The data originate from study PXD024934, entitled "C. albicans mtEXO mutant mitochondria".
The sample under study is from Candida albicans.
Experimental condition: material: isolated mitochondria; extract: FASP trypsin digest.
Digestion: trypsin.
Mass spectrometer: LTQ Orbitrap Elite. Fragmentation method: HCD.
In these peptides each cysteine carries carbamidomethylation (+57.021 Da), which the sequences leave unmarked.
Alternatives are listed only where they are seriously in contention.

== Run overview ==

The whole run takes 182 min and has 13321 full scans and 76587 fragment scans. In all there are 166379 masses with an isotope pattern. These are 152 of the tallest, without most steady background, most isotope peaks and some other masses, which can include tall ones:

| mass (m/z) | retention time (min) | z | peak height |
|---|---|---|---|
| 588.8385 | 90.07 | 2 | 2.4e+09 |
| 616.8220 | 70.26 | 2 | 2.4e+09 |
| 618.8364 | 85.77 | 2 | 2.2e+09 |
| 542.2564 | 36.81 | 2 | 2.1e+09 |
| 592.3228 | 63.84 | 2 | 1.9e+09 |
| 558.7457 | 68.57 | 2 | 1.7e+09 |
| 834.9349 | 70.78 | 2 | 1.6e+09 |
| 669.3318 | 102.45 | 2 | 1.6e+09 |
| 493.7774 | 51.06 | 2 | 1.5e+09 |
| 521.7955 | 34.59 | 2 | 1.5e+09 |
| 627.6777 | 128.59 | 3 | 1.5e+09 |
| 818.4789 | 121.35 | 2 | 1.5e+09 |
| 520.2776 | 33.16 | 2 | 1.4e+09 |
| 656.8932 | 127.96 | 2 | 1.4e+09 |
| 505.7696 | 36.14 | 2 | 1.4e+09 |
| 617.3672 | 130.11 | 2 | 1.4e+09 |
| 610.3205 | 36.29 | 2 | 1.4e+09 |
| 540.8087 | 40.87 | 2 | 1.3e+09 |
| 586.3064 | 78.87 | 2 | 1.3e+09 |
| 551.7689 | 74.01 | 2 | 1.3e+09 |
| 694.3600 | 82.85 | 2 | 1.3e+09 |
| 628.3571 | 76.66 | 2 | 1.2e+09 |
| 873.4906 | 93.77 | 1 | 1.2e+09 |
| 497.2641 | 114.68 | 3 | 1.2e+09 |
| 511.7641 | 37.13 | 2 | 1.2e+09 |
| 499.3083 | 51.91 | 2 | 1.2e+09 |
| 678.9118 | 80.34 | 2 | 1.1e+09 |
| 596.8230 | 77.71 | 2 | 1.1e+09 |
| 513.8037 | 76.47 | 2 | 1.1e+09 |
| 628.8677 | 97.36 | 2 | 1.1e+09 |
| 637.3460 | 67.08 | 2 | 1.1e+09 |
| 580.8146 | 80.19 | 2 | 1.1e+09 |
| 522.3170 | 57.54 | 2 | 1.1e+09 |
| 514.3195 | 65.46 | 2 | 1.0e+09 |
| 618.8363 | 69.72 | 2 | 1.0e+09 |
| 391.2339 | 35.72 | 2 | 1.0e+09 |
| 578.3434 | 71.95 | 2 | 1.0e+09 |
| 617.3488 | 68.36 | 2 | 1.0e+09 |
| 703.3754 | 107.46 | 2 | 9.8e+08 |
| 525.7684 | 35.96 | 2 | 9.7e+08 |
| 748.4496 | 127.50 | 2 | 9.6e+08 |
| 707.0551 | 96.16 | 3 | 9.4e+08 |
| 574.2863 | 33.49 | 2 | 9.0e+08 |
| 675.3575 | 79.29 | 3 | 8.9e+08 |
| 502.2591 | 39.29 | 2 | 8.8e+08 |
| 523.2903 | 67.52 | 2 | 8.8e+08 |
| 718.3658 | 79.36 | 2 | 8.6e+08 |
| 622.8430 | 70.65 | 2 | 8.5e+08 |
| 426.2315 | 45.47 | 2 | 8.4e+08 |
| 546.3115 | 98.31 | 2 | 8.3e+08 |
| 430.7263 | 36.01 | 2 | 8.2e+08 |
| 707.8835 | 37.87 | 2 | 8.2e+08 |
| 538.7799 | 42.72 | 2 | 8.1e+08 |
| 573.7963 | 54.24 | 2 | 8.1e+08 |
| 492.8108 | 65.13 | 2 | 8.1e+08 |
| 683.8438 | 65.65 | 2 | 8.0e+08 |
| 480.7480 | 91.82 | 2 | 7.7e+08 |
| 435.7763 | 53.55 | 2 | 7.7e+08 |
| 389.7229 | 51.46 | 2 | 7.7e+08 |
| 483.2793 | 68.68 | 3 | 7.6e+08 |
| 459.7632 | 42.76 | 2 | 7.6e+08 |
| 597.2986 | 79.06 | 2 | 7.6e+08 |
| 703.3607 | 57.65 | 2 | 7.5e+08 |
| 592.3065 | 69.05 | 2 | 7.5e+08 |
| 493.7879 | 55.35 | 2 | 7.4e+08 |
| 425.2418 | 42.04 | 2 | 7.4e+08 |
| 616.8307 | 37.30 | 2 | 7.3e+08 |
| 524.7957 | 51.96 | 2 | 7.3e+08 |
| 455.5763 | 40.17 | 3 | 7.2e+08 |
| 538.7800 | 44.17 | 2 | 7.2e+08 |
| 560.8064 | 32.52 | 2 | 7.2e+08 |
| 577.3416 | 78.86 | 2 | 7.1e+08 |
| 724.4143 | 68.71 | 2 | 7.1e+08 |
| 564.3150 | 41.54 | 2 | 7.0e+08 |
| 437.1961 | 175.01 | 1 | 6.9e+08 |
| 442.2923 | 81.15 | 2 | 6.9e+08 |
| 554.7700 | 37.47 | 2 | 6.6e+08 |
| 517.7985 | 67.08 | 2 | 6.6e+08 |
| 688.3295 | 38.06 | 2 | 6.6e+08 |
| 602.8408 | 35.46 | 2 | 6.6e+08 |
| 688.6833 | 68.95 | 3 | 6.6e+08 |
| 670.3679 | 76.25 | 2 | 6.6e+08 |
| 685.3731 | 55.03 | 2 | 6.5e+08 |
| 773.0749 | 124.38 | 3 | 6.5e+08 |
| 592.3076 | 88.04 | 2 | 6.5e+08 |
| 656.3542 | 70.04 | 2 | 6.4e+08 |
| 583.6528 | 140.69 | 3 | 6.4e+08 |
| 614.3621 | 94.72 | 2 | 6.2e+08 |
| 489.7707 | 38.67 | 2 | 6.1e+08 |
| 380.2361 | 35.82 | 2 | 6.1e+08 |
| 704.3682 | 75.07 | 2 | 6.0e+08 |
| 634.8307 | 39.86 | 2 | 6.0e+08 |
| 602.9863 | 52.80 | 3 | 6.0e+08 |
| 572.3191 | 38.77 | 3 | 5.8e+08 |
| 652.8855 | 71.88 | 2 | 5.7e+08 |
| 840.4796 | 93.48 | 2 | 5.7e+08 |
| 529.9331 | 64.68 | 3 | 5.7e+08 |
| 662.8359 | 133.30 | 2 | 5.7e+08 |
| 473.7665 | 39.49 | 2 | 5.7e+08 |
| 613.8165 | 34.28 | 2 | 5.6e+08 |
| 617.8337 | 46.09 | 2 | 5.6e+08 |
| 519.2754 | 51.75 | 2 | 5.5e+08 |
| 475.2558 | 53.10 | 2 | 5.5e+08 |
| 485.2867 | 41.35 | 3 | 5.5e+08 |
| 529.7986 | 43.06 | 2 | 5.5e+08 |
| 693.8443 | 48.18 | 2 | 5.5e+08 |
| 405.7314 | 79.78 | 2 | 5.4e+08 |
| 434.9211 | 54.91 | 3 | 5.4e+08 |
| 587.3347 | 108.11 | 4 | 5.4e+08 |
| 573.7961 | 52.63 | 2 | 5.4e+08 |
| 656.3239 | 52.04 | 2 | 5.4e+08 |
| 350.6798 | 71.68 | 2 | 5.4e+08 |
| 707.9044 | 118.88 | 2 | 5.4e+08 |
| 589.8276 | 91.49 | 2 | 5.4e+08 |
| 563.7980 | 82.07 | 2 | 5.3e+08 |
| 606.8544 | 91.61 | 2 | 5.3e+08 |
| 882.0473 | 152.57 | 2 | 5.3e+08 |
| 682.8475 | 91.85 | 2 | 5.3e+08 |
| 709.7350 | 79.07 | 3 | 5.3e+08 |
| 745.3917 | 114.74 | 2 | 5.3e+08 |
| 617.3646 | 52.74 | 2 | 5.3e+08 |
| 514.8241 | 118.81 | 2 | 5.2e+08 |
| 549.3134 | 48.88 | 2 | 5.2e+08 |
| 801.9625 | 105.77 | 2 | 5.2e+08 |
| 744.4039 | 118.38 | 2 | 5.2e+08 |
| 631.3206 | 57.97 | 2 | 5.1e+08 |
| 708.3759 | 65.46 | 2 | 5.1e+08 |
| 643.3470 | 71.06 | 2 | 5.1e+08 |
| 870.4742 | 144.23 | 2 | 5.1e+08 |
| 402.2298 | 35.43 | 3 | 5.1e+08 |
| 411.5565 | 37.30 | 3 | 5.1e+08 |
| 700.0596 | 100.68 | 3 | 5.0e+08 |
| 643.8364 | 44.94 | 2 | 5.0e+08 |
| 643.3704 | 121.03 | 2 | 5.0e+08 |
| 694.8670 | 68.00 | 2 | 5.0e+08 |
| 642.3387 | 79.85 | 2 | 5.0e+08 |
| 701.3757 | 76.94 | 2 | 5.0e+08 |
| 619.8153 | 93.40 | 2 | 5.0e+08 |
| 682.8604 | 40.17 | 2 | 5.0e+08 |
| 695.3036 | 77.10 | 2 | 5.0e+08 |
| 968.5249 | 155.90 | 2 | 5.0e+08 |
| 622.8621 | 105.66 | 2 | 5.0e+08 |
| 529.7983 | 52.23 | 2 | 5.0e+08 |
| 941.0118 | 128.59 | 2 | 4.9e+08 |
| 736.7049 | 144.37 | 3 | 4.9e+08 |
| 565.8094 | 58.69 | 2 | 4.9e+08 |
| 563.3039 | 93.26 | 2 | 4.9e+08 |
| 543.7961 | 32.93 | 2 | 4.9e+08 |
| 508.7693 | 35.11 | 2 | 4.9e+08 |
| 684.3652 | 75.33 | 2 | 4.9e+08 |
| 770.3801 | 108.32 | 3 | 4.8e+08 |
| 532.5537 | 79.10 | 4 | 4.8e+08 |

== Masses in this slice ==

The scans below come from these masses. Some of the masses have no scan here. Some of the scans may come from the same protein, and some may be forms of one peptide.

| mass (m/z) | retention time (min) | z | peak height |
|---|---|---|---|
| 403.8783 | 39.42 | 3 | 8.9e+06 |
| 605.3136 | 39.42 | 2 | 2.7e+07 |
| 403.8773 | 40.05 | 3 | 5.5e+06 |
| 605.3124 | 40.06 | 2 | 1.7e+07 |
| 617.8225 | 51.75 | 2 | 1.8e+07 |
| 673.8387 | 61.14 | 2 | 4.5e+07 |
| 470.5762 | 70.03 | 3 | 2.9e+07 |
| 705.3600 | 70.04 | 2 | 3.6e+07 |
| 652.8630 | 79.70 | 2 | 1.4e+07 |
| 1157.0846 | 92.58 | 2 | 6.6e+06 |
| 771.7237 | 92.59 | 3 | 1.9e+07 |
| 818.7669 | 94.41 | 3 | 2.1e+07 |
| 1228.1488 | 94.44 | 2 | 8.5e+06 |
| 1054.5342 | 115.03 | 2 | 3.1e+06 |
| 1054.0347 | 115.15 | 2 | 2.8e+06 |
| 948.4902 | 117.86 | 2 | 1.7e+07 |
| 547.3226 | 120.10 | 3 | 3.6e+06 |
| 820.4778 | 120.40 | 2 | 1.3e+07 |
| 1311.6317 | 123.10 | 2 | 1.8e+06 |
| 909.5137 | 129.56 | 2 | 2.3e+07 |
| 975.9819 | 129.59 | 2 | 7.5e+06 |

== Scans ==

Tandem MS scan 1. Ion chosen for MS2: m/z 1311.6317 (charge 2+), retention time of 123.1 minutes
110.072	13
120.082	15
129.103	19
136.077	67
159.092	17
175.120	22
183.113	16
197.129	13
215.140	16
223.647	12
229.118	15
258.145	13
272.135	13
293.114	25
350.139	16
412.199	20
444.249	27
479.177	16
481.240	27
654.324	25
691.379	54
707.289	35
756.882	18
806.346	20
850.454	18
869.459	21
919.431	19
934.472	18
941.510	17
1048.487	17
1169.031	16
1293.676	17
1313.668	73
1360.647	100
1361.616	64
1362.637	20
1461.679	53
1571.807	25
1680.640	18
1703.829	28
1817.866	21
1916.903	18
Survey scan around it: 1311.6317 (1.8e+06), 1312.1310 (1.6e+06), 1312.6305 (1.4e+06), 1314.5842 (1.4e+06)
Top hit: EVYEGEVIELTPEEAENPLGGYGK
Probability: 90%
Runners-up: none close
Source protein: RuvB-like helicase 1 (RVB1, Q5A0W7)
Explained peaks:
| m/z | ion |
|---|---|
| 129.103 | y1-H2O |
| 136.077 | Imm-Y |
| 197.129 | LT-H2O internal |
| 215.140 | LT internal |
| 229.118 | b2 |
| 293.114 | YE internal |
| 479.177 | YEGE internal |
| 481.240 | y5 |
| 691.379 | y7 |
| 707.289 | b6 |
| 806.346 | b7 |
| 919.431 | b8 |
| 934.472 | y9 |
| 1048.487 | b9 |
| 1360.647 | y13 |
| 1461.679 | y14 |
| 1703.829 | y16 |
| 1817.866 | b16 |

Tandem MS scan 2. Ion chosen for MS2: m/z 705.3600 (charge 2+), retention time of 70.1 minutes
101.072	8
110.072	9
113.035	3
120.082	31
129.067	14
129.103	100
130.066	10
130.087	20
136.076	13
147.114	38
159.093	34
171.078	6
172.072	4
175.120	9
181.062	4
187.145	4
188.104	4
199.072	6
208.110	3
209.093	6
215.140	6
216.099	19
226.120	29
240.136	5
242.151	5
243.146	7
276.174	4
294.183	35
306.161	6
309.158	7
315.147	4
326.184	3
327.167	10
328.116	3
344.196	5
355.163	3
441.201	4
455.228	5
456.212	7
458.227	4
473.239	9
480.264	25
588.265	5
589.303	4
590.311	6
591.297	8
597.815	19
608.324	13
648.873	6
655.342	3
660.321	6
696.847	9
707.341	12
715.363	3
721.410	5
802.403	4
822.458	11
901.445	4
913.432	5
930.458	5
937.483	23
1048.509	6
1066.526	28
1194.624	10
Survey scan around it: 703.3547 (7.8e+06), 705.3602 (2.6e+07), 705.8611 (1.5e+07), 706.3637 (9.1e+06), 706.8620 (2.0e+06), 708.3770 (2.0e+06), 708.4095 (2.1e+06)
Top hit: TNKEDTIQWFK
Probability: 99%
Runners-up: none close
Source protein: Large ribosomal subunit protein uL5 (RPL11, A0A1D8PHW1)
Explained peaks:
| m/z | ion |
|---|---|
| 101.072 | Imm-Q |
| 120.082 | Imm-F |
| 129.103 | y1-H2O |
| 130.087 | y1-NH3 |
| 147.114 | y1 |
| 159.093 | Imm-W |
| 187.145 | TI-CO internal |
| 188.104 | a2 |
| 199.072 | b2-NH3 |
| 215.140 | TI internal |
| 216.099 | b2 |
| 242.151 | IQ internal |
| 243.146 | NK internal |
| 276.174 | y2-H2O |
| 294.183 | y2 |
| 315.147 | QW internal |
| 326.184 | b3-H2O |
| 327.167 | b3-NH3 |
| 344.196 | b3 |
| 455.228 | b4-H2O |
| 456.212 | b4-NH3 |
| 458.227 | DTIQ internal |
| 473.239 | b4 |
| 480.264 | y3 |
| 588.265 | b5 |
| 589.303 | y9-NH3++ |
| 590.311 | y4-H2O |
| 591.297 | y4-NH3 |
| 597.815 | y9++ |
| 608.324 | y4 |
| 696.847 | precursor-NH3++ |
| 721.410 | y5 |
| 802.403 | b7 |
| 822.458 | y6 |
| 913.432 | b8-NH3 |
| 930.458 | b8 |
| 937.483 | y7 |
| 1048.509 | y8-H2O |
| 1066.526 | y8 |
| 1194.624 | y9 |

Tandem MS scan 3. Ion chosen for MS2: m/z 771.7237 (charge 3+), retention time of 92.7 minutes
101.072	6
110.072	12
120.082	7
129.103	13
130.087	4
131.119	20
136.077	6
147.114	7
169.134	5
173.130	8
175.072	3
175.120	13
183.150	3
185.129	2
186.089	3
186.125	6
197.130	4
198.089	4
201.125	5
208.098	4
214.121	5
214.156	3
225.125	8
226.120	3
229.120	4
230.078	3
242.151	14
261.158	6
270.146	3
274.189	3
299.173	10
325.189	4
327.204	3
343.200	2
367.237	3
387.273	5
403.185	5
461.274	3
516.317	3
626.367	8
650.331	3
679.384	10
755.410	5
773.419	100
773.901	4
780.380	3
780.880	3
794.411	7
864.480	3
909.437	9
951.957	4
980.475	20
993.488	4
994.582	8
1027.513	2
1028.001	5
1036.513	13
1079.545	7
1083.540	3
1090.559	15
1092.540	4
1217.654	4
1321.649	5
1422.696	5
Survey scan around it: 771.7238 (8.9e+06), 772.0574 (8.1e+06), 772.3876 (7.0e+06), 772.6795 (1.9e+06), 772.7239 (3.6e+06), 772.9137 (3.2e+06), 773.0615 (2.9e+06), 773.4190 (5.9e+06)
Top hit: LQGLLNDHTNQVADDYEIVR
Probability: 99%
Runners-up: none close
Source protein: Cytochrome c oxidase assembly protein COX16, mitochondrial (COX16, Q5ACH7)
Explained peaks:
| m/z | ion |
|---|---|
| 101.072 | Imm-Q |
| 110.072 | Imm-H |
| 136.077 | Imm-Y |
| 175.120 | y1 |
| 214.156 | a2 |
| 225.125 | b2-NH3 |
| 242.151 | b2 |
| 274.189 | y2 |
| 299.173 | b3 |
| 387.273 | y3 |
| 516.317 | y4 |
| 679.384 | y5 |
| 780.380 | y13++ |
| 780.880 | y13++ iso1 |
| 794.411 | y6 |
| 909.437 | y7 |
| 980.475 | y8 |
| 1027.513 | y18-H2O++ |
| 1028.001 | y18-NH3++ |
| 1036.513 | y18++ |
| 1079.545 | y9 |
| 1321.649 | y11 |
| 1422.696 | y12 |

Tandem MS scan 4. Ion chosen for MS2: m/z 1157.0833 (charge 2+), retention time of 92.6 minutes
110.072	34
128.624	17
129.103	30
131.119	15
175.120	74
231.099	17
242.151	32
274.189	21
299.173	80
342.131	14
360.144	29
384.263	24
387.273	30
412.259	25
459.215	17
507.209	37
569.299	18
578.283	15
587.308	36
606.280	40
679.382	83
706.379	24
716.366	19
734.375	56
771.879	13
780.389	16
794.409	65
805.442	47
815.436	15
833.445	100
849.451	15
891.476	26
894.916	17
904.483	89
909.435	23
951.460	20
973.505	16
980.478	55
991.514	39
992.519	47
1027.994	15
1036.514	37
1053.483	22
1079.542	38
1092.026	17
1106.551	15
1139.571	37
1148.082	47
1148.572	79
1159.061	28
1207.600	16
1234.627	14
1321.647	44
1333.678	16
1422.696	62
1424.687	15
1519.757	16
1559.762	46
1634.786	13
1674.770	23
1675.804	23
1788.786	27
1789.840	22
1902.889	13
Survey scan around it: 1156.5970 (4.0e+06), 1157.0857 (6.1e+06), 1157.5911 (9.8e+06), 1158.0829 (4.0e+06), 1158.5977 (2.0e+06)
Same neutral mass as scan 3, at another charge and at about the same time. The peaks in common include scan 3's y6, y7, y8, y9, y11, y12, y13++ and y18++.
Top hit: LQGLLNDHTNQVADDYEIVR
Probability: 99%
Runners-up: none close
Source protein: Cytochrome c oxidase assembly protein COX16, mitochondrial (COX16, Q5ACH7)
Explained peaks:
| m/z | ion |
|---|---|
| 110.072 | Imm-H |
| 175.120 | y1 |
| 242.151 | b2 |
| 274.189 | y2 |
| 299.173 | b3 |
| 384.263 | a4 |
| 387.273 | y3 |
| 412.259 | b4 |
| 679.382 | y5 |
| 780.389 | y13++ |
| 794.409 | y6 |
| 891.476 | b8 |
| 894.916 | y15++ |
| 909.435 | y7 |
| 951.460 | y16++ |
| 980.478 | y8 |
| 992.519 | b9 |
| 1027.994 | y18-NH3++ |
| 1036.514 | y18++ |
| 1079.542 | y9 |
| 1092.026 | y19-NH3++ |
| 1148.082 | precursor-H2O++ |
| 1148.572 | precursor-NH3++ |
| 1207.600 | y10 |
| 1234.627 | b11 |
| 1321.647 | y11 |
| 1422.696 | y12 |
| 1519.757 | b14 |
| 1559.762 | y13 |
| 1634.786 | b15 |
| 1674.770 | y14 |

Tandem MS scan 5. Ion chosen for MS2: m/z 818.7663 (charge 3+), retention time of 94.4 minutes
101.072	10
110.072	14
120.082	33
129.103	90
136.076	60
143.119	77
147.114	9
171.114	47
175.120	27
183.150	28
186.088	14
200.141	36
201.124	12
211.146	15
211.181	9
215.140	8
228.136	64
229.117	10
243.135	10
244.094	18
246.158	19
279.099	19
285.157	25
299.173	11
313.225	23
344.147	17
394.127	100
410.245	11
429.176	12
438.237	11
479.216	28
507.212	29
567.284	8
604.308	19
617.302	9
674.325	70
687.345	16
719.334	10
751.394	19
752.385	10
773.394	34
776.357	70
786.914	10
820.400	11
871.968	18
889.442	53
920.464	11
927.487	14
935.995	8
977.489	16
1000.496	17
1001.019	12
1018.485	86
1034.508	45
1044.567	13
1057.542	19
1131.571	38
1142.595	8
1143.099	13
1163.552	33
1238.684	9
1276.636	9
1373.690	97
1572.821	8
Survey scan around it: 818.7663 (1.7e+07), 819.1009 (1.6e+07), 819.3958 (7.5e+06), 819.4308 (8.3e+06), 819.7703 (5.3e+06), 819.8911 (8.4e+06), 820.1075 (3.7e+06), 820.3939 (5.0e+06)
Top hit: GLGLNEQGIAKPIEGGFVGQNEAR
Probability: 99%
Runners-up: none close
Source protein: RuvB-like helicase 1 (RVB1, Q5A0W7)
Explained peaks:
| m/z | ion |
|---|---|
| 101.072 | Imm-Q |
| 120.082 | Imm-F |
| 143.119 | a2 |
| 171.114 | b2 |
| 175.120 | y1 |
| 183.150 | PI-CO internal |
| 186.088 | QG internal |
| 200.141 | a3 |
| 211.146 | PI internal |
| 215.140 | IE-CO internal |
| 228.136 | b3 |
| 243.135 | IE internal |
| 244.094 | NE internal |
| 246.158 | y2 |
| 285.157 | GLN internal |
| 299.173 | QGI internal |
| 313.225 | IAK internal |
| 429.176 | NEQG internal |
| 438.237 | b5-NH3 |
| 567.284 | b6-NH3 |
| 617.302 | y5 |
| 674.325 | y6 |
| 687.345 | y13++ |
| 751.394 | y14++ |
| 773.394 | y7 |
| 786.914 | y15++ |
| 871.968 | y17++ |
| 920.464 | y8 |
| 927.487 | y18-NH3++ |
| 935.995 | y18++ |
| 977.489 | y9 |
| 1034.508 | y10 |
| 1057.542 | y20++ |
| 1142.595 | y22++ |
| 1143.099 | y22++ iso1 |
| 1163.552 | y11 |
| 1276.636 | y12 |
| 1373.690 | y13 |
| 1572.821 | y15 |

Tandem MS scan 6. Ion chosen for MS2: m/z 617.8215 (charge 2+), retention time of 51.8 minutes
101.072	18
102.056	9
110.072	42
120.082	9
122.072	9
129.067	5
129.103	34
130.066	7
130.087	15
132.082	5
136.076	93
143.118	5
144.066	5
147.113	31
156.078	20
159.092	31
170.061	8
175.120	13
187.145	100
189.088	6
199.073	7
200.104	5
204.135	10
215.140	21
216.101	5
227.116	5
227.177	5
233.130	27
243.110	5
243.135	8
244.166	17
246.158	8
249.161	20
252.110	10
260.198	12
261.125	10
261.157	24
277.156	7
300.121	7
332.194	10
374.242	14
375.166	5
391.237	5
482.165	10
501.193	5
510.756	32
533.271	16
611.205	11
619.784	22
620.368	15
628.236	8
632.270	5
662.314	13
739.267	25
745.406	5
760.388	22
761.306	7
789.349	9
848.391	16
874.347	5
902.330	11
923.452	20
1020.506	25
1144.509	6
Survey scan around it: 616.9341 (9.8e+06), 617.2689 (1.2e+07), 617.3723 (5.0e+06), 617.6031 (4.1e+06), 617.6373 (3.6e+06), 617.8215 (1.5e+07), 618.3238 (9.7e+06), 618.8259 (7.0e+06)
Top hit: TLPYNQEEIK
Probability: 99%
Runners-up: none close
Source protein: RuvB-like helicase 1 (RVB1, Q5A0W7)
Explained peaks:
| m/z | ion |
|---|---|
| 101.072 | Imm-Q |
| 102.056 | Imm-E |
| 129.103 | y1-H2O |
| 130.087 | y1-NH3 |
| 136.076 | Imm-Y |
| 147.113 | y1 |
| 187.145 | a2 |
| 215.140 | b2 |
| 260.198 | y2 |
| 375.166 | PYN internal |
| 501.193 | NQEE internal |
| 510.756 | y8++ |
| 632.270 | PYNQE internal |
| 760.388 | y6 |
| 923.452 | y7 |
| 1020.506 | y8 |

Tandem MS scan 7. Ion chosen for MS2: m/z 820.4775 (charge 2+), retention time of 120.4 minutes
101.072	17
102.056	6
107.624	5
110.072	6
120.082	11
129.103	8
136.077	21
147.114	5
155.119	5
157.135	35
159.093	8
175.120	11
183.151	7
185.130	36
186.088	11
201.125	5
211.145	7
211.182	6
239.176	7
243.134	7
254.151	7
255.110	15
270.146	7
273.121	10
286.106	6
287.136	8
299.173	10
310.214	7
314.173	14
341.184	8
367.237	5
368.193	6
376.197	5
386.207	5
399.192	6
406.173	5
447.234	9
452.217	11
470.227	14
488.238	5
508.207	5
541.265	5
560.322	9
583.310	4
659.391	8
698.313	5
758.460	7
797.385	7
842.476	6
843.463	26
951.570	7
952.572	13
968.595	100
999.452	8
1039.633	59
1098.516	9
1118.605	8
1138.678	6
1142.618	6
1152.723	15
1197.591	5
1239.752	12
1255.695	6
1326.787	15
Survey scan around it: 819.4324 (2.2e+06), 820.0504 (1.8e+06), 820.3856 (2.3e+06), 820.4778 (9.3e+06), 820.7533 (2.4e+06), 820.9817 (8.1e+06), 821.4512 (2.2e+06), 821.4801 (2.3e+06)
Top hit: ALESSIAPIVVLASNR
Probability: 99%
Runners-up: none close
Source protein: RuvB-like helicase 1 (RVB1, Q5A0W7)
Explained peaks:
| m/z | ion |
|---|---|
| 102.056 | Imm-E |
| 157.135 | a2 |
| 175.120 | y1 |
| 183.151 | PI-CO internal |
| 185.130 | b2 |
| 201.125 | SI internal |
| 211.145 | PI internal |
| 243.134 | LE internal |
| 255.110 | ASN-H2O internal |
| 273.121 | ASN internal |
| 310.214 | PIV internal |
| 314.173 | b3 |
| 376.197 | y3 |
| 386.207 | LASN internal |
| 447.234 | y4 |
| 470.227 | b5-H2O |
| 488.238 | b5 |
| 560.322 | y5 |
| 583.310 | b6-H2O |
| 659.391 | y6 |
| 758.460 | y7 |
| 951.570 | y9-NH3 |
| 968.595 | y9 |
| 1039.633 | y10 |
| 1152.723 | y11 |
| 1239.752 | y12 |
| 1326.787 | y13 |

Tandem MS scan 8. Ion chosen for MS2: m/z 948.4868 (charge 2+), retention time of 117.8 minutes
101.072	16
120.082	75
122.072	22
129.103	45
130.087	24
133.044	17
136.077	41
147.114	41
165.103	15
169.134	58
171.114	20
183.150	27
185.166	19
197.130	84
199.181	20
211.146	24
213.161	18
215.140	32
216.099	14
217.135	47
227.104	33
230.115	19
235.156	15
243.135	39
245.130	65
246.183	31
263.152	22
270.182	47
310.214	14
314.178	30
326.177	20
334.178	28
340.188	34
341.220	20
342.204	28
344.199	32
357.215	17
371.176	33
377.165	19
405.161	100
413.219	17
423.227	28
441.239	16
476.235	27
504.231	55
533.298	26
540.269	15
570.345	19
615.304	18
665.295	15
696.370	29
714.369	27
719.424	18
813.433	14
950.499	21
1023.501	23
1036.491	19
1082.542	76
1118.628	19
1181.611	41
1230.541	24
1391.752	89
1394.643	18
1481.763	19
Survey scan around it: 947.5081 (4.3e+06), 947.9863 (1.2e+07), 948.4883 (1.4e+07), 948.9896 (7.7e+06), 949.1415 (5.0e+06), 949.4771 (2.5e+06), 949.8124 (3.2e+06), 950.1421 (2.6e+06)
Top hit: VPFCPIVGSELYSAEVK isolated at M+1
Probability: 99%
Runners-up: none close
Source protein: RuvB-like helicase 1 (RVB1, Q5A0W7)
Explained peaks:
| m/z | ion |
|---|---|
| 120.082 | Imm-F |
| 129.103 | y1-H2O |
| 130.087 | y1-NH3 |
| 133.044 | Imm-C(cam) |
| 136.077 | Imm-Y |
| 147.114 | y1 |
| 169.134 | a2 |
| 197.130 | b2 |
| 246.183 | y2 |
| 270.182 | IVG internal |
| 310.214 | PIV internal |
| 344.199 | b3 |
| 357.215 | y3-H2O |
| 371.176 | CPI internal |
| 405.161 | PFC internal |
| 476.235 | a4 |
| 504.231 | b4 |
| 533.298 | y5 |
| 615.304 | PFCPI internal |
| 714.369 | b6 |
| 813.433 | b7 |
| 1082.542 | y10 |
| 1181.611 | y11 |
| 1391.752 | y13 |

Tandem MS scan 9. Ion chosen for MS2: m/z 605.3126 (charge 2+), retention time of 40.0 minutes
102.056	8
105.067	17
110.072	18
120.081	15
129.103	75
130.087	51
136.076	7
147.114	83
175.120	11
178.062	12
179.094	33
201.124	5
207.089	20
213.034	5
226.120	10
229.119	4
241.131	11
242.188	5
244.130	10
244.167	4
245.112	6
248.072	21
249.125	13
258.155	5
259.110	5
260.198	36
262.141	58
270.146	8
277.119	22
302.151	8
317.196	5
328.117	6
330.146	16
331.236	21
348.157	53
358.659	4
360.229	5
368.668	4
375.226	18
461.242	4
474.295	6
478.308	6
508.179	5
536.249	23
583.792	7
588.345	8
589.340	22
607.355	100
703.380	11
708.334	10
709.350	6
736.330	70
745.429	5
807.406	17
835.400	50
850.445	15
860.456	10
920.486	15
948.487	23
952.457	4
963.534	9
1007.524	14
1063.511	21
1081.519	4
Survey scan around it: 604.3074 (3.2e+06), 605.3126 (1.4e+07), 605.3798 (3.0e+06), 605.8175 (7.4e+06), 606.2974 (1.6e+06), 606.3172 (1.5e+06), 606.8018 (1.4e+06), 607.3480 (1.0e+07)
Top hit: TRYDAEVLDK
Probability: 99%
Runners-up: none close
Source protein: Large ribosomal subunit protein uL5 (RPL11, A0A1D8PHW1)
Explained peaks:
| m/z | ion |
|---|---|
| 102.056 | Imm-E |
| 129.103 | y1-H2O |
| 130.087 | y1-NH3 |
| 136.076 | Imm-Y |
| 147.114 | y1 |
| 241.131 | b2-NH3 |
| 244.130 | y2-H2O |
| 245.112 | y2-NH3 |
| 258.155 | b2 |
| 262.141 | y2 |
| 368.668 | b6++ |
| 375.226 | y3 |
| 474.295 | y4 |
| 536.249 | b4 |
| 708.334 | a6 |
| 736.330 | b6 |
| 807.406 | a7 |
| 835.400 | b7 |
| 920.486 | a8 |
| 948.487 | b8 |
| 1063.511 | b9 |

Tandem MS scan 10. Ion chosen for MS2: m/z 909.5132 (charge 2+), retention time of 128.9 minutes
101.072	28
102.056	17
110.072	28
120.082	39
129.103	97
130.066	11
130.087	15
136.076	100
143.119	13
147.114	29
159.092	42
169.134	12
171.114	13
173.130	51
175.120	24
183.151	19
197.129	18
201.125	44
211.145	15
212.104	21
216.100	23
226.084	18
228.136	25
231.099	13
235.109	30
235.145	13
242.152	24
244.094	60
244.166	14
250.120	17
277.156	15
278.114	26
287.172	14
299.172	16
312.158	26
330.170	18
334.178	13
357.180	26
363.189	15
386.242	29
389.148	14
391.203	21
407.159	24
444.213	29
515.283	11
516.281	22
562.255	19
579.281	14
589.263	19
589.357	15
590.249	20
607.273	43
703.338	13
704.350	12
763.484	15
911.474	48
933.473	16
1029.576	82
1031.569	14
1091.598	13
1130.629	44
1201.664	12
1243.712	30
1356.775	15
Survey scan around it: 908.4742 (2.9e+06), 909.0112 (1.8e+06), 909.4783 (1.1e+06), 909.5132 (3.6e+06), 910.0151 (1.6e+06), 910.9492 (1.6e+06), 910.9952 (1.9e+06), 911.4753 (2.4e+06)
Top hit: YAVQLLTPAGVLSTTAGR
Probability: 90%
Runners-up: none close
Source protein: RuvB-like helicase 1 (RVB1, Q5A0W7)
Explained peaks:
| m/z | ion |
|---|---|
| 101.072 | Imm-Q |
| 136.076 | Imm-Y |
| 175.120 | y1 |
| 228.136 | AGV internal |
| 235.109 | b2 |
| 299.172 | AVQ internal |
| 334.178 | b3 |
| 515.283 | y11++ |
| 1029.576 | y11 |
| 1130.629 | y12 |
| 1243.712 | y13 |
| 1356.775 | y14 |
Likely co-fragmented peptide: TGKVEFENPLILLSEK, charge 2, m/z 909.01; its peaks: y1 147.114, b3 287.172, y3 363.189, b4 386.242, y5 589.357

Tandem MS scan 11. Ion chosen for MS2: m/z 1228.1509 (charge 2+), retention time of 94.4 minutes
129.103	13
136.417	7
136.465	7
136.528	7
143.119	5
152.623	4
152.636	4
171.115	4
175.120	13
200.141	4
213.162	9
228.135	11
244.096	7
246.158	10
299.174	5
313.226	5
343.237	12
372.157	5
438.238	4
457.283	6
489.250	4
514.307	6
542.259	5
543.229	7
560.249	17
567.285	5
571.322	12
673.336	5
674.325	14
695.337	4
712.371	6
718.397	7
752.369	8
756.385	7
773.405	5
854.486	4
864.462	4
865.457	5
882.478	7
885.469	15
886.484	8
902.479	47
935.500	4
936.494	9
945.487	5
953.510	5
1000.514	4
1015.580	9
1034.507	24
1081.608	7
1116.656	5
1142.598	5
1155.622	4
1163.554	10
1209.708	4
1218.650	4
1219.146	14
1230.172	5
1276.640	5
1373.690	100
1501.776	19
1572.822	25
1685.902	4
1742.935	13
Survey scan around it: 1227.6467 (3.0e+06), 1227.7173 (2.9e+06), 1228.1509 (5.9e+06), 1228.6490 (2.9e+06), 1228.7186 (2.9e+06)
Top hit: GLGLNEQGIAKPIEGGFVGQNEAR isolated at M+1
Probability: 99%
Runners-up: none close
Source protein: RuvB-like helicase 1 (RVB1, Q5A0W7)
Explained peaks:
| m/z | ion |
|---|---|
| 143.119 | a2 |
| 171.115 | b2 |
| 175.120 | y1 |
| 200.141 | a3 |
| 228.135 | b3 |
| 244.096 | NE internal |
| 246.158 | y2 |
| 299.174 | QGI internal |
| 313.226 | IAK internal |
| 372.157 | NEQ internal |
| 438.238 | b5-NH3 |
| 489.250 | y4 |
| 567.285 | b6-NH3 |
| 674.325 | y6 |
| 695.337 | b7-NH3 |
| 712.371 | b7 |
| 752.369 | b8-NH3 |
| 756.385 | y7-NH3 |
| 773.405 | y7 |
| 854.486 | a9 |
| 864.462 | b9-H2O |
| 865.457 | b9-NH3 |
| 882.478 | b9 |
| 935.500 | b10-H2O |
| 936.494 | b10-NH3 |
| 953.510 | b10 |
| 1000.514 | y19++ |
| 1034.507 | y10 |
| 1081.608 | b11 |
| 1142.598 | y22++ |
| 1163.554 | y11 |
| 1218.650 | precursor-H2O++ |
| 1219.146 | precursor-NH3++ |
| 1276.640 | y12 |
| 1373.690 | y13 |
| 1501.776 | y14 |
| 1572.822 | y15 |
| 1685.902 | y16 |
| 1742.935 | y17 |

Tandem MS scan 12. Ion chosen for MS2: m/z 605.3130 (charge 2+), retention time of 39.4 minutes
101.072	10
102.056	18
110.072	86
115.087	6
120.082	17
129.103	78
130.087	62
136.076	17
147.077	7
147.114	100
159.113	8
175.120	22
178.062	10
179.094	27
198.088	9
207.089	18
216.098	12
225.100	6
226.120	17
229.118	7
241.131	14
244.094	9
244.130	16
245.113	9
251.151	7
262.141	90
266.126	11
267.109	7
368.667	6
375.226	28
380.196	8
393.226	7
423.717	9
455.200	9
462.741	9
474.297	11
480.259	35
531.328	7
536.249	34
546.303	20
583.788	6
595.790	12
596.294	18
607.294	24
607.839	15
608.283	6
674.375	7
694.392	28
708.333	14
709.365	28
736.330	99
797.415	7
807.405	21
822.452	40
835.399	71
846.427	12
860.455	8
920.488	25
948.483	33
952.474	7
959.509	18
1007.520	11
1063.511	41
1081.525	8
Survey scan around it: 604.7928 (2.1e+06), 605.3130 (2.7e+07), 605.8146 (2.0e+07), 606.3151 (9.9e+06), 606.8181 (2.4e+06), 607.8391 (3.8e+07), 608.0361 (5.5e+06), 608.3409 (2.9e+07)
The same precursor as scan 9. The peaks in common include scan 9's b6++, b7, b8, b9, y1, y2, y3 and y4.
Top hit: TRYDAEVLDK
Probability: 99%
Runners-up: none close
Source protein: Large ribosomal subunit protein uL5 (RPL11, A0A1D8PHW1)
Explained peaks:
| m/z | ion |
|---|---|
| 102.056 | Imm-E |
| 129.103 | y1-H2O |
| 130.087 | y1-NH3 |
| 136.076 | Imm-Y |
| 147.114 | y1 |
| 229.118 | EV internal |
| 241.131 | b2-NH3 |
| 244.130 | y2-H2O |
| 245.113 | y2-NH3 |
| 262.141 | y2 |
| 368.667 | b6++ |
| 375.226 | y3 |
| 393.226 | a3 |
| 474.297 | y4 |
| 536.249 | b4 |
| 674.375 | y6 |
| 708.333 | a6 |
| 736.330 | b6 |
| 807.405 | a7 |
| 835.399 | b7 |
| 920.488 | a8 |
| 948.483 | b8 |
| 952.474 | y8 |
| 1063.511 | b9 |

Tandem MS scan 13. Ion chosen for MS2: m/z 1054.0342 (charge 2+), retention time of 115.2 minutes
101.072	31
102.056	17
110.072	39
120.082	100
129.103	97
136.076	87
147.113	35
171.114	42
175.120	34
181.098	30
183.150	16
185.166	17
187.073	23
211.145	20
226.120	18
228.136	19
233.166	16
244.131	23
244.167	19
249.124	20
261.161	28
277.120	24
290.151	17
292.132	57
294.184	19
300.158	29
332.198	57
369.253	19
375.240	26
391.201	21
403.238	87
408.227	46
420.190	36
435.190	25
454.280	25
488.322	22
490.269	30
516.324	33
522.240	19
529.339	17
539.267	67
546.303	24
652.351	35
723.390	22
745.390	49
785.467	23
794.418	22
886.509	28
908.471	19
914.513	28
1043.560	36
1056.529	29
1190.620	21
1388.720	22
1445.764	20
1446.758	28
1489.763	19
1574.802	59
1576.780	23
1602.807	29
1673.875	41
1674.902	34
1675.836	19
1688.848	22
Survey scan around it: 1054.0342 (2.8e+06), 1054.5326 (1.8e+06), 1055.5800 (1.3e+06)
Top hit: YQQLGEEEMLNLIENKR
Probability: 90%
Runners-up: none close
Source protein: Cytochrome c oxidase assembly protein COX16, mitochondrial (COX16, Q5ACH7)
Explained peaks:
| m/z | ion |
|---|---|
| 101.072 | Imm-Q |
| 102.056 | Imm-E |
| 136.076 | Imm-Y |
| 175.120 | y1 |
| 292.132 | b2 |
| 420.190 | b3 |
| 546.303 | y4 |
| 886.509 | y7 |
| 908.471 | y15++ |
| 1388.720 | y11 |
| 1574.802 | y13 |

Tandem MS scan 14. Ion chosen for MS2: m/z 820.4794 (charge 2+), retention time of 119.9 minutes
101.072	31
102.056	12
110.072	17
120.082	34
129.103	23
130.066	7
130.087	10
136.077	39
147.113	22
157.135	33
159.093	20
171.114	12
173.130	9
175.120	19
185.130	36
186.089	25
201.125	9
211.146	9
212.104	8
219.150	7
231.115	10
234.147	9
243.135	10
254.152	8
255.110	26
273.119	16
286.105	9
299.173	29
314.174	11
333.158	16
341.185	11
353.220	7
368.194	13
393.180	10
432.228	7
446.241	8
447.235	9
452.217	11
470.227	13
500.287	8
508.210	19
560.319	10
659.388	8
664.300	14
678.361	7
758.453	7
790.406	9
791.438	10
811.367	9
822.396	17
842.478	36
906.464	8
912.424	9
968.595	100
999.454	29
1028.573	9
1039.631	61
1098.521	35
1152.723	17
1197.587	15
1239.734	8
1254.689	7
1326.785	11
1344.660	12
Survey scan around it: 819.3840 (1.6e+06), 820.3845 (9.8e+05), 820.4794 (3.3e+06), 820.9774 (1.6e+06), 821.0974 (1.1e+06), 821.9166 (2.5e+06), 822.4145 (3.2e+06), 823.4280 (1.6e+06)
Same precursor as scan 7. Recurring here: scan 7's y4, y5, y6, y7, y9, y10, y11 and y13.
Top hit: ALESSIAPIVVLASNR
Probability: 99%
Runners-up: none close
Source protein: RuvB-like helicase 1 (RVB1, Q5A0W7)
Explained peaks:
| m/z | ion |
|---|---|
| 102.056 | Imm-E |
| 157.135 | a2 |
| 175.120 | y1 |
| 185.130 | b2 |
| 255.110 | ASN-H2O internal |
| 273.119 | ASN internal |
| 314.174 | b3 |
| 447.235 | y4 |
| 470.227 | b5-H2O |
| 560.319 | y5 |
| 659.388 | y6 |
| 758.453 | y7 |
| 968.595 | y9 |
| 1039.631 | y10 |
| 1152.723 | y11 |
| 1326.785 | y13 |

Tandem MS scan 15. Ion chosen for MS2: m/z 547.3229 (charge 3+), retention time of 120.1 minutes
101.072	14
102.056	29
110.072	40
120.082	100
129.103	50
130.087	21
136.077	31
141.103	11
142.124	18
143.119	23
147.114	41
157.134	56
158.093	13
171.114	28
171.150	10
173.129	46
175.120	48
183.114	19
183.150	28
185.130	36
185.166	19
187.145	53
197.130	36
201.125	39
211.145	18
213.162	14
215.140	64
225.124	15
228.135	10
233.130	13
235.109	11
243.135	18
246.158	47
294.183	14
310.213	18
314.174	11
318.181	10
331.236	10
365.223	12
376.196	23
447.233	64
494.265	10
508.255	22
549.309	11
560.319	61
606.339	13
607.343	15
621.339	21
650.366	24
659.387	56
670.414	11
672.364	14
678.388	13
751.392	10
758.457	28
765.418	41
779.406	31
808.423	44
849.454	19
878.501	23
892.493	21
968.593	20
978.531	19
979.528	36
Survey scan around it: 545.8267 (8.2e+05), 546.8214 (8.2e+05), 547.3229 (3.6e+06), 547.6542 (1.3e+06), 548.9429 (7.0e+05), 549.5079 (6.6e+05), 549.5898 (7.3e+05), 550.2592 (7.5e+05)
The same neutral mass as scan 14, at another charge and at about the same time. The peaks in common include that scan's b2, b3, y1, y4, y5, y6, y7 and y9.
Top hit: ALESSIAPIVVLASNR
Probability: 99%
Runners-up: none close
Source protein: RuvB-like helicase 1 (RVB1, Q5A0W7)
Explained peaks:
| m/z | ion |
|---|---|
| 102.056 | Imm-E |
| 157.134 | a2 |
| 158.093 | y1-NH3 |
| 175.120 | y1 |
| 185.130 | b2 |
| 310.213 | PIV internal |
| 314.174 | b3 |
| 376.196 | y3 |
| 447.233 | y4 |
| 560.319 | y5 |
| 659.387 | y6 |
| 672.364 | b7 |
| 758.457 | y7 |
| 968.593 | y9 |

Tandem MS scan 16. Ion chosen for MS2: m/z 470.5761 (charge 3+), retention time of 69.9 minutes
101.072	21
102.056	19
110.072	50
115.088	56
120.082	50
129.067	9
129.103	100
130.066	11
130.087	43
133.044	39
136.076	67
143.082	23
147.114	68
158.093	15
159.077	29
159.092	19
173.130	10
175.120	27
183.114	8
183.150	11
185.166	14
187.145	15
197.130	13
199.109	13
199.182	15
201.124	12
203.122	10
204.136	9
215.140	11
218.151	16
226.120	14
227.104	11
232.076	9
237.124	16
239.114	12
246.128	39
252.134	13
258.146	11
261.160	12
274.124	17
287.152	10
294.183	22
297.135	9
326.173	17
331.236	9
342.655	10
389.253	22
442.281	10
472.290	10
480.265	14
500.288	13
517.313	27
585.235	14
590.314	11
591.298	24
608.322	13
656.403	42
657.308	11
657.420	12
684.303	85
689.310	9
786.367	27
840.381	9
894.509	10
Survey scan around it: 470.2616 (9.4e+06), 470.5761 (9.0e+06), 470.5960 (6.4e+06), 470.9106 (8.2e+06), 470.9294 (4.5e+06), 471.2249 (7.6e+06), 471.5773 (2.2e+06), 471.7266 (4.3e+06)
The same neutral mass as scan 2, in a different charge state and at about the same time. Recurring here: scan 2's y1, y2, y3 and y4.
Top hit: TNKEDTIQWFK
Probability: 99%
Runners-up: none close
Source protein: Large ribosomal subunit protein uL5 (RPL11, A0A1D8PHW1)
Explained peaks:
| m/z | ion |
|---|---|
| 101.072 | Imm-Q |
| 102.056 | Imm-E |
| 120.082 | Imm-F |
| 129.103 | y1-H2O |
| 130.087 | y1-NH3 |
| 147.114 | y1 |
| 159.092 | Imm-W |
| 237.124 | b4++ |
| 294.183 | y2 |
| 480.265 | y3 |
| 590.314 | y4-H2O |
| 591.298 | y4-NH3 |
| 608.322 | y4 |
| 689.310 | b6 |

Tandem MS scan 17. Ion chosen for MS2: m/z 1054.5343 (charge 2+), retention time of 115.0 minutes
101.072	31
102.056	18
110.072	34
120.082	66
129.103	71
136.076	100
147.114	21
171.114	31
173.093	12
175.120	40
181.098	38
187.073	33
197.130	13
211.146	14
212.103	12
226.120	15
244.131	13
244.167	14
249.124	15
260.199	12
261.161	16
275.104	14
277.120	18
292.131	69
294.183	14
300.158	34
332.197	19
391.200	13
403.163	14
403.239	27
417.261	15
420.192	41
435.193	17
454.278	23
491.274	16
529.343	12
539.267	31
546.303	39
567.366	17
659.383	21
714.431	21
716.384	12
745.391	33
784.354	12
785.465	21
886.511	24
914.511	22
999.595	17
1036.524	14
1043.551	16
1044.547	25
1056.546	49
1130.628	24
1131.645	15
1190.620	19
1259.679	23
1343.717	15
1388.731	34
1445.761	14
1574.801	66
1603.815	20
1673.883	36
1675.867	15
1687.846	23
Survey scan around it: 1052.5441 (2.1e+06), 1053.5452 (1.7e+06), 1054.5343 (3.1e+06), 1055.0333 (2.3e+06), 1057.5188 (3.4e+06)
Top hit: YQQLGEEEMLNLIENKR isolated at M+1
Probability: 99%
Runners-up: none close
Source protein: Cytochrome c oxidase assembly protein COX16, mitochondrial (COX16, Q5ACH7)
Explained peaks:
| m/z | ion |
|---|---|
| 101.072 | Imm-Q |
| 102.056 | Imm-E |
| 136.076 | Imm-Y |
| 175.120 | y1 |
| 275.104 | b2-NH3 |
| 292.131 | b2 |
| 300.158 | LGE internal |
| 403.163 | b3-NH3 |
| 417.261 | y3 |
| 420.192 | b3 |
| 546.303 | y4 |
| 659.383 | y5 |
| 886.511 | y7 |
| 999.595 | y8 |
| 1130.628 | y9 |
| 1259.679 | y10 |
| 1388.731 | y11 |
| 1574.801 | y13 |
| 1687.846 | y14 |

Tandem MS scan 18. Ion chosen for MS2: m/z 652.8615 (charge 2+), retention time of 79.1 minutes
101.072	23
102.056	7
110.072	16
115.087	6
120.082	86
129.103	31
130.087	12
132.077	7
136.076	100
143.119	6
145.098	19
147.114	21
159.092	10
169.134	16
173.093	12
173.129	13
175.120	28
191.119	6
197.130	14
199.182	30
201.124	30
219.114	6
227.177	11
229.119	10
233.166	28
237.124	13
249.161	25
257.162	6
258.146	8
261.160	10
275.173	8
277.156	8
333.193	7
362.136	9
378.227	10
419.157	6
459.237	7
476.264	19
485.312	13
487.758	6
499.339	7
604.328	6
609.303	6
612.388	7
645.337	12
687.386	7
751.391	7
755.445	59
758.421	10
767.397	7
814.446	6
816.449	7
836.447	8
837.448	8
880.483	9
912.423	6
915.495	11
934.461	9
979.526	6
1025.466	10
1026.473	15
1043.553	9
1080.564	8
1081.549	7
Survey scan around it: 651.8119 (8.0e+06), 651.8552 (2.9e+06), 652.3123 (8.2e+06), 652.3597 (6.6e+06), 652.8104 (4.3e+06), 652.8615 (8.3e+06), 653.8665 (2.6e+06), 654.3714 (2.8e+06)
Top hit: LDPVIYESIQK
Probability: 99%
Runners-up: none close
Source protein: RuvB-like helicase 1 (RVB1, Q5A0W7)
Explained peaks:
| m/z | ion |
|---|---|
| 101.072 | Imm-Q |
| 102.056 | Imm-E |
| 129.103 | y1-H2O |
| 130.087 | y1-NH3 |
| 136.076 | Imm-Y |
| 147.114 | y1 |
| 201.124 | a2 |
| 229.119 | b2 |
| 257.162 | y2-H2O |
| 258.146 | y2-NH3 |
| 275.173 | y2 |
| 604.328 | y5 |
| 767.397 | y6 |
| 880.483 | y7 |

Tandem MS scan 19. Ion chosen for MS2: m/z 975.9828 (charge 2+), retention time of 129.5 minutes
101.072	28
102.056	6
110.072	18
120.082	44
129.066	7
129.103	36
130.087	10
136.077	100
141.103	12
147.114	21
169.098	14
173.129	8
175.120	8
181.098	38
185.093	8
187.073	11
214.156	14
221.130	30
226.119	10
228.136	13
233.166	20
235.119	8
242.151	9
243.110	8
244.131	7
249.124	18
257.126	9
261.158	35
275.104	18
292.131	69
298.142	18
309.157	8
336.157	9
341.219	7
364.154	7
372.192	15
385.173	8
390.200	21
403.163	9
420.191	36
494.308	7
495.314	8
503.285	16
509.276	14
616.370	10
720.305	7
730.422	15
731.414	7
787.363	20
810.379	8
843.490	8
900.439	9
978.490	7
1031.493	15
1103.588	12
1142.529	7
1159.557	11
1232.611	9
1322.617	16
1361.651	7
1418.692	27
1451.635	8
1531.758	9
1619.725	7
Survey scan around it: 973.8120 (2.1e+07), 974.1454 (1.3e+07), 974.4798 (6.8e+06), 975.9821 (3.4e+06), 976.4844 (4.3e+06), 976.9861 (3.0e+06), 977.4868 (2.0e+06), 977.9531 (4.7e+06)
Relative to scan 13, the neutral mass is about 156.10 Da lighter. Recurring here: that scan's b2 and b3. Shifted by that mass: that scan's y4 to 390.200 (y3 here), y7 to 730.422 (y6 here), y13 to 1418.692 (y12 here).
Top hit: YQQLGEEEMLNLIENK
Probability: 99%
Runners-up: none close
Source protein: Cytochrome c oxidase assembly protein COX16, mitochondrial (COX16, Q5ACH7)
Explained peaks:
| m/z | ion |
|---|---|
| 101.072 | Imm-Q |
| 102.056 | Imm-E |
| 129.103 | y1-H2O |
| 130.087 | y1-NH3 |
| 136.077 | Imm-Y |
| 147.114 | y1 |
| 187.073 | GE internal |
| 214.156 | QL-CO internal |
| 228.136 | LN internal |
| 242.151 | QL internal |
| 244.131 | y2-NH3 |
| 257.126 | QQ internal |
| 261.158 | y2 |
| 275.104 | b2-NH3 |
| 292.131 | b2 |
| 341.219 | LNL internal |
| 372.192 | y3-H2O |
| 390.200 | y3 |
| 403.163 | b3-NH3 |
| 420.191 | b3 |
| 503.285 | y4 |
| 616.370 | y5 |
| 730.422 | y6 |
| 843.490 | y7 |
| 1103.588 | y9 |
| 1418.692 | y12 |

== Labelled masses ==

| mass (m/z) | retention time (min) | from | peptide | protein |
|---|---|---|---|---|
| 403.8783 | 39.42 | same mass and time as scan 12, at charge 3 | TRYDAEVLDK | RPL11 |
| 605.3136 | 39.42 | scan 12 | TRYDAEVLDK | RPL11 |
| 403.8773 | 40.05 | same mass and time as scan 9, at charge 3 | TRYDAEVLDK | RPL11 |
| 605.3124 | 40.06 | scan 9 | TRYDAEVLDK | RPL11 |
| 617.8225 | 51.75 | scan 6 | TLPYNQEEIK | RVB1 |
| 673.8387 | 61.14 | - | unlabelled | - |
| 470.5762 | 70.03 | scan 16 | TNKEDTIQWFK | RPL11 |
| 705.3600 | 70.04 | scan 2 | TNKEDTIQWFK | RPL11 |
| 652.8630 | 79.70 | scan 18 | LDPVIYESIQK | RVB1 |
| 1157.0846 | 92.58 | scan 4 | LQGLLNDHTNQVADDYEIVR | COX16 |
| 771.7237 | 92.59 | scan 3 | LQGLLNDHTNQVADDYEIVR | COX16 |
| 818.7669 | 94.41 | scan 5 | GLGLNEQGIAKPIEGGFVGQNEAR | RVB1 |
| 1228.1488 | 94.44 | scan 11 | GLGLNEQGIAKPIEGGFVGQNEAR isolated at M+1 | RVB1 |
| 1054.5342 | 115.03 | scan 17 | YQQLGEEEMLNLIENKR isolated at M+1 | COX16 |
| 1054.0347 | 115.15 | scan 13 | YQQLGEEEMLNLIENKR | COX16 |
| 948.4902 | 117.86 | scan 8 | VPFCPIVGSELYSAEVK isolated at M+1 | RVB1 |
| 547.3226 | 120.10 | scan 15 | ALESSIAPIVVLASNR | RVB1 |
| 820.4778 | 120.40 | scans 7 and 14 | ALESSIAPIVVLASNR | RVB1 |
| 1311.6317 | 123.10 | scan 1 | EVYEGEVIELTPEEAENPLGGYGK | RVB1 |
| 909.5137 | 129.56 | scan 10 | YAVQLLTPAGVLSTTAGR | RVB1 |
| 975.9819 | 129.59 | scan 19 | YQQLGEEEMLNLIENK | COX16 |

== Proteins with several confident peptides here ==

- Scans 1, 5, 6, 7, 8, 10, 11, 14, 15 and 18: 7 peptides of RuvB-like helicase 1 (RVB1, Q5A0W7). These scans cover residues 26-49, 94-110, 132-155, 175-185, 321-336, 367-376 and 409-426 of its 458 residues.
- Scans 2, 9, 12 and 16: 2 peptides of Large ribosomal subunit protein uL5 (RPL11, A0A1D8PHW1). These scans cover residues 154-174 of its 174 residues.
- Scans 3, 4, 13, 17 and 19: 3 peptides of Cytochrome c oxidase assembly protein COX16, mitochondrial (COX16, Q5ACH7). These scans cover residues 68-84 and 95-114 of its 128 residues.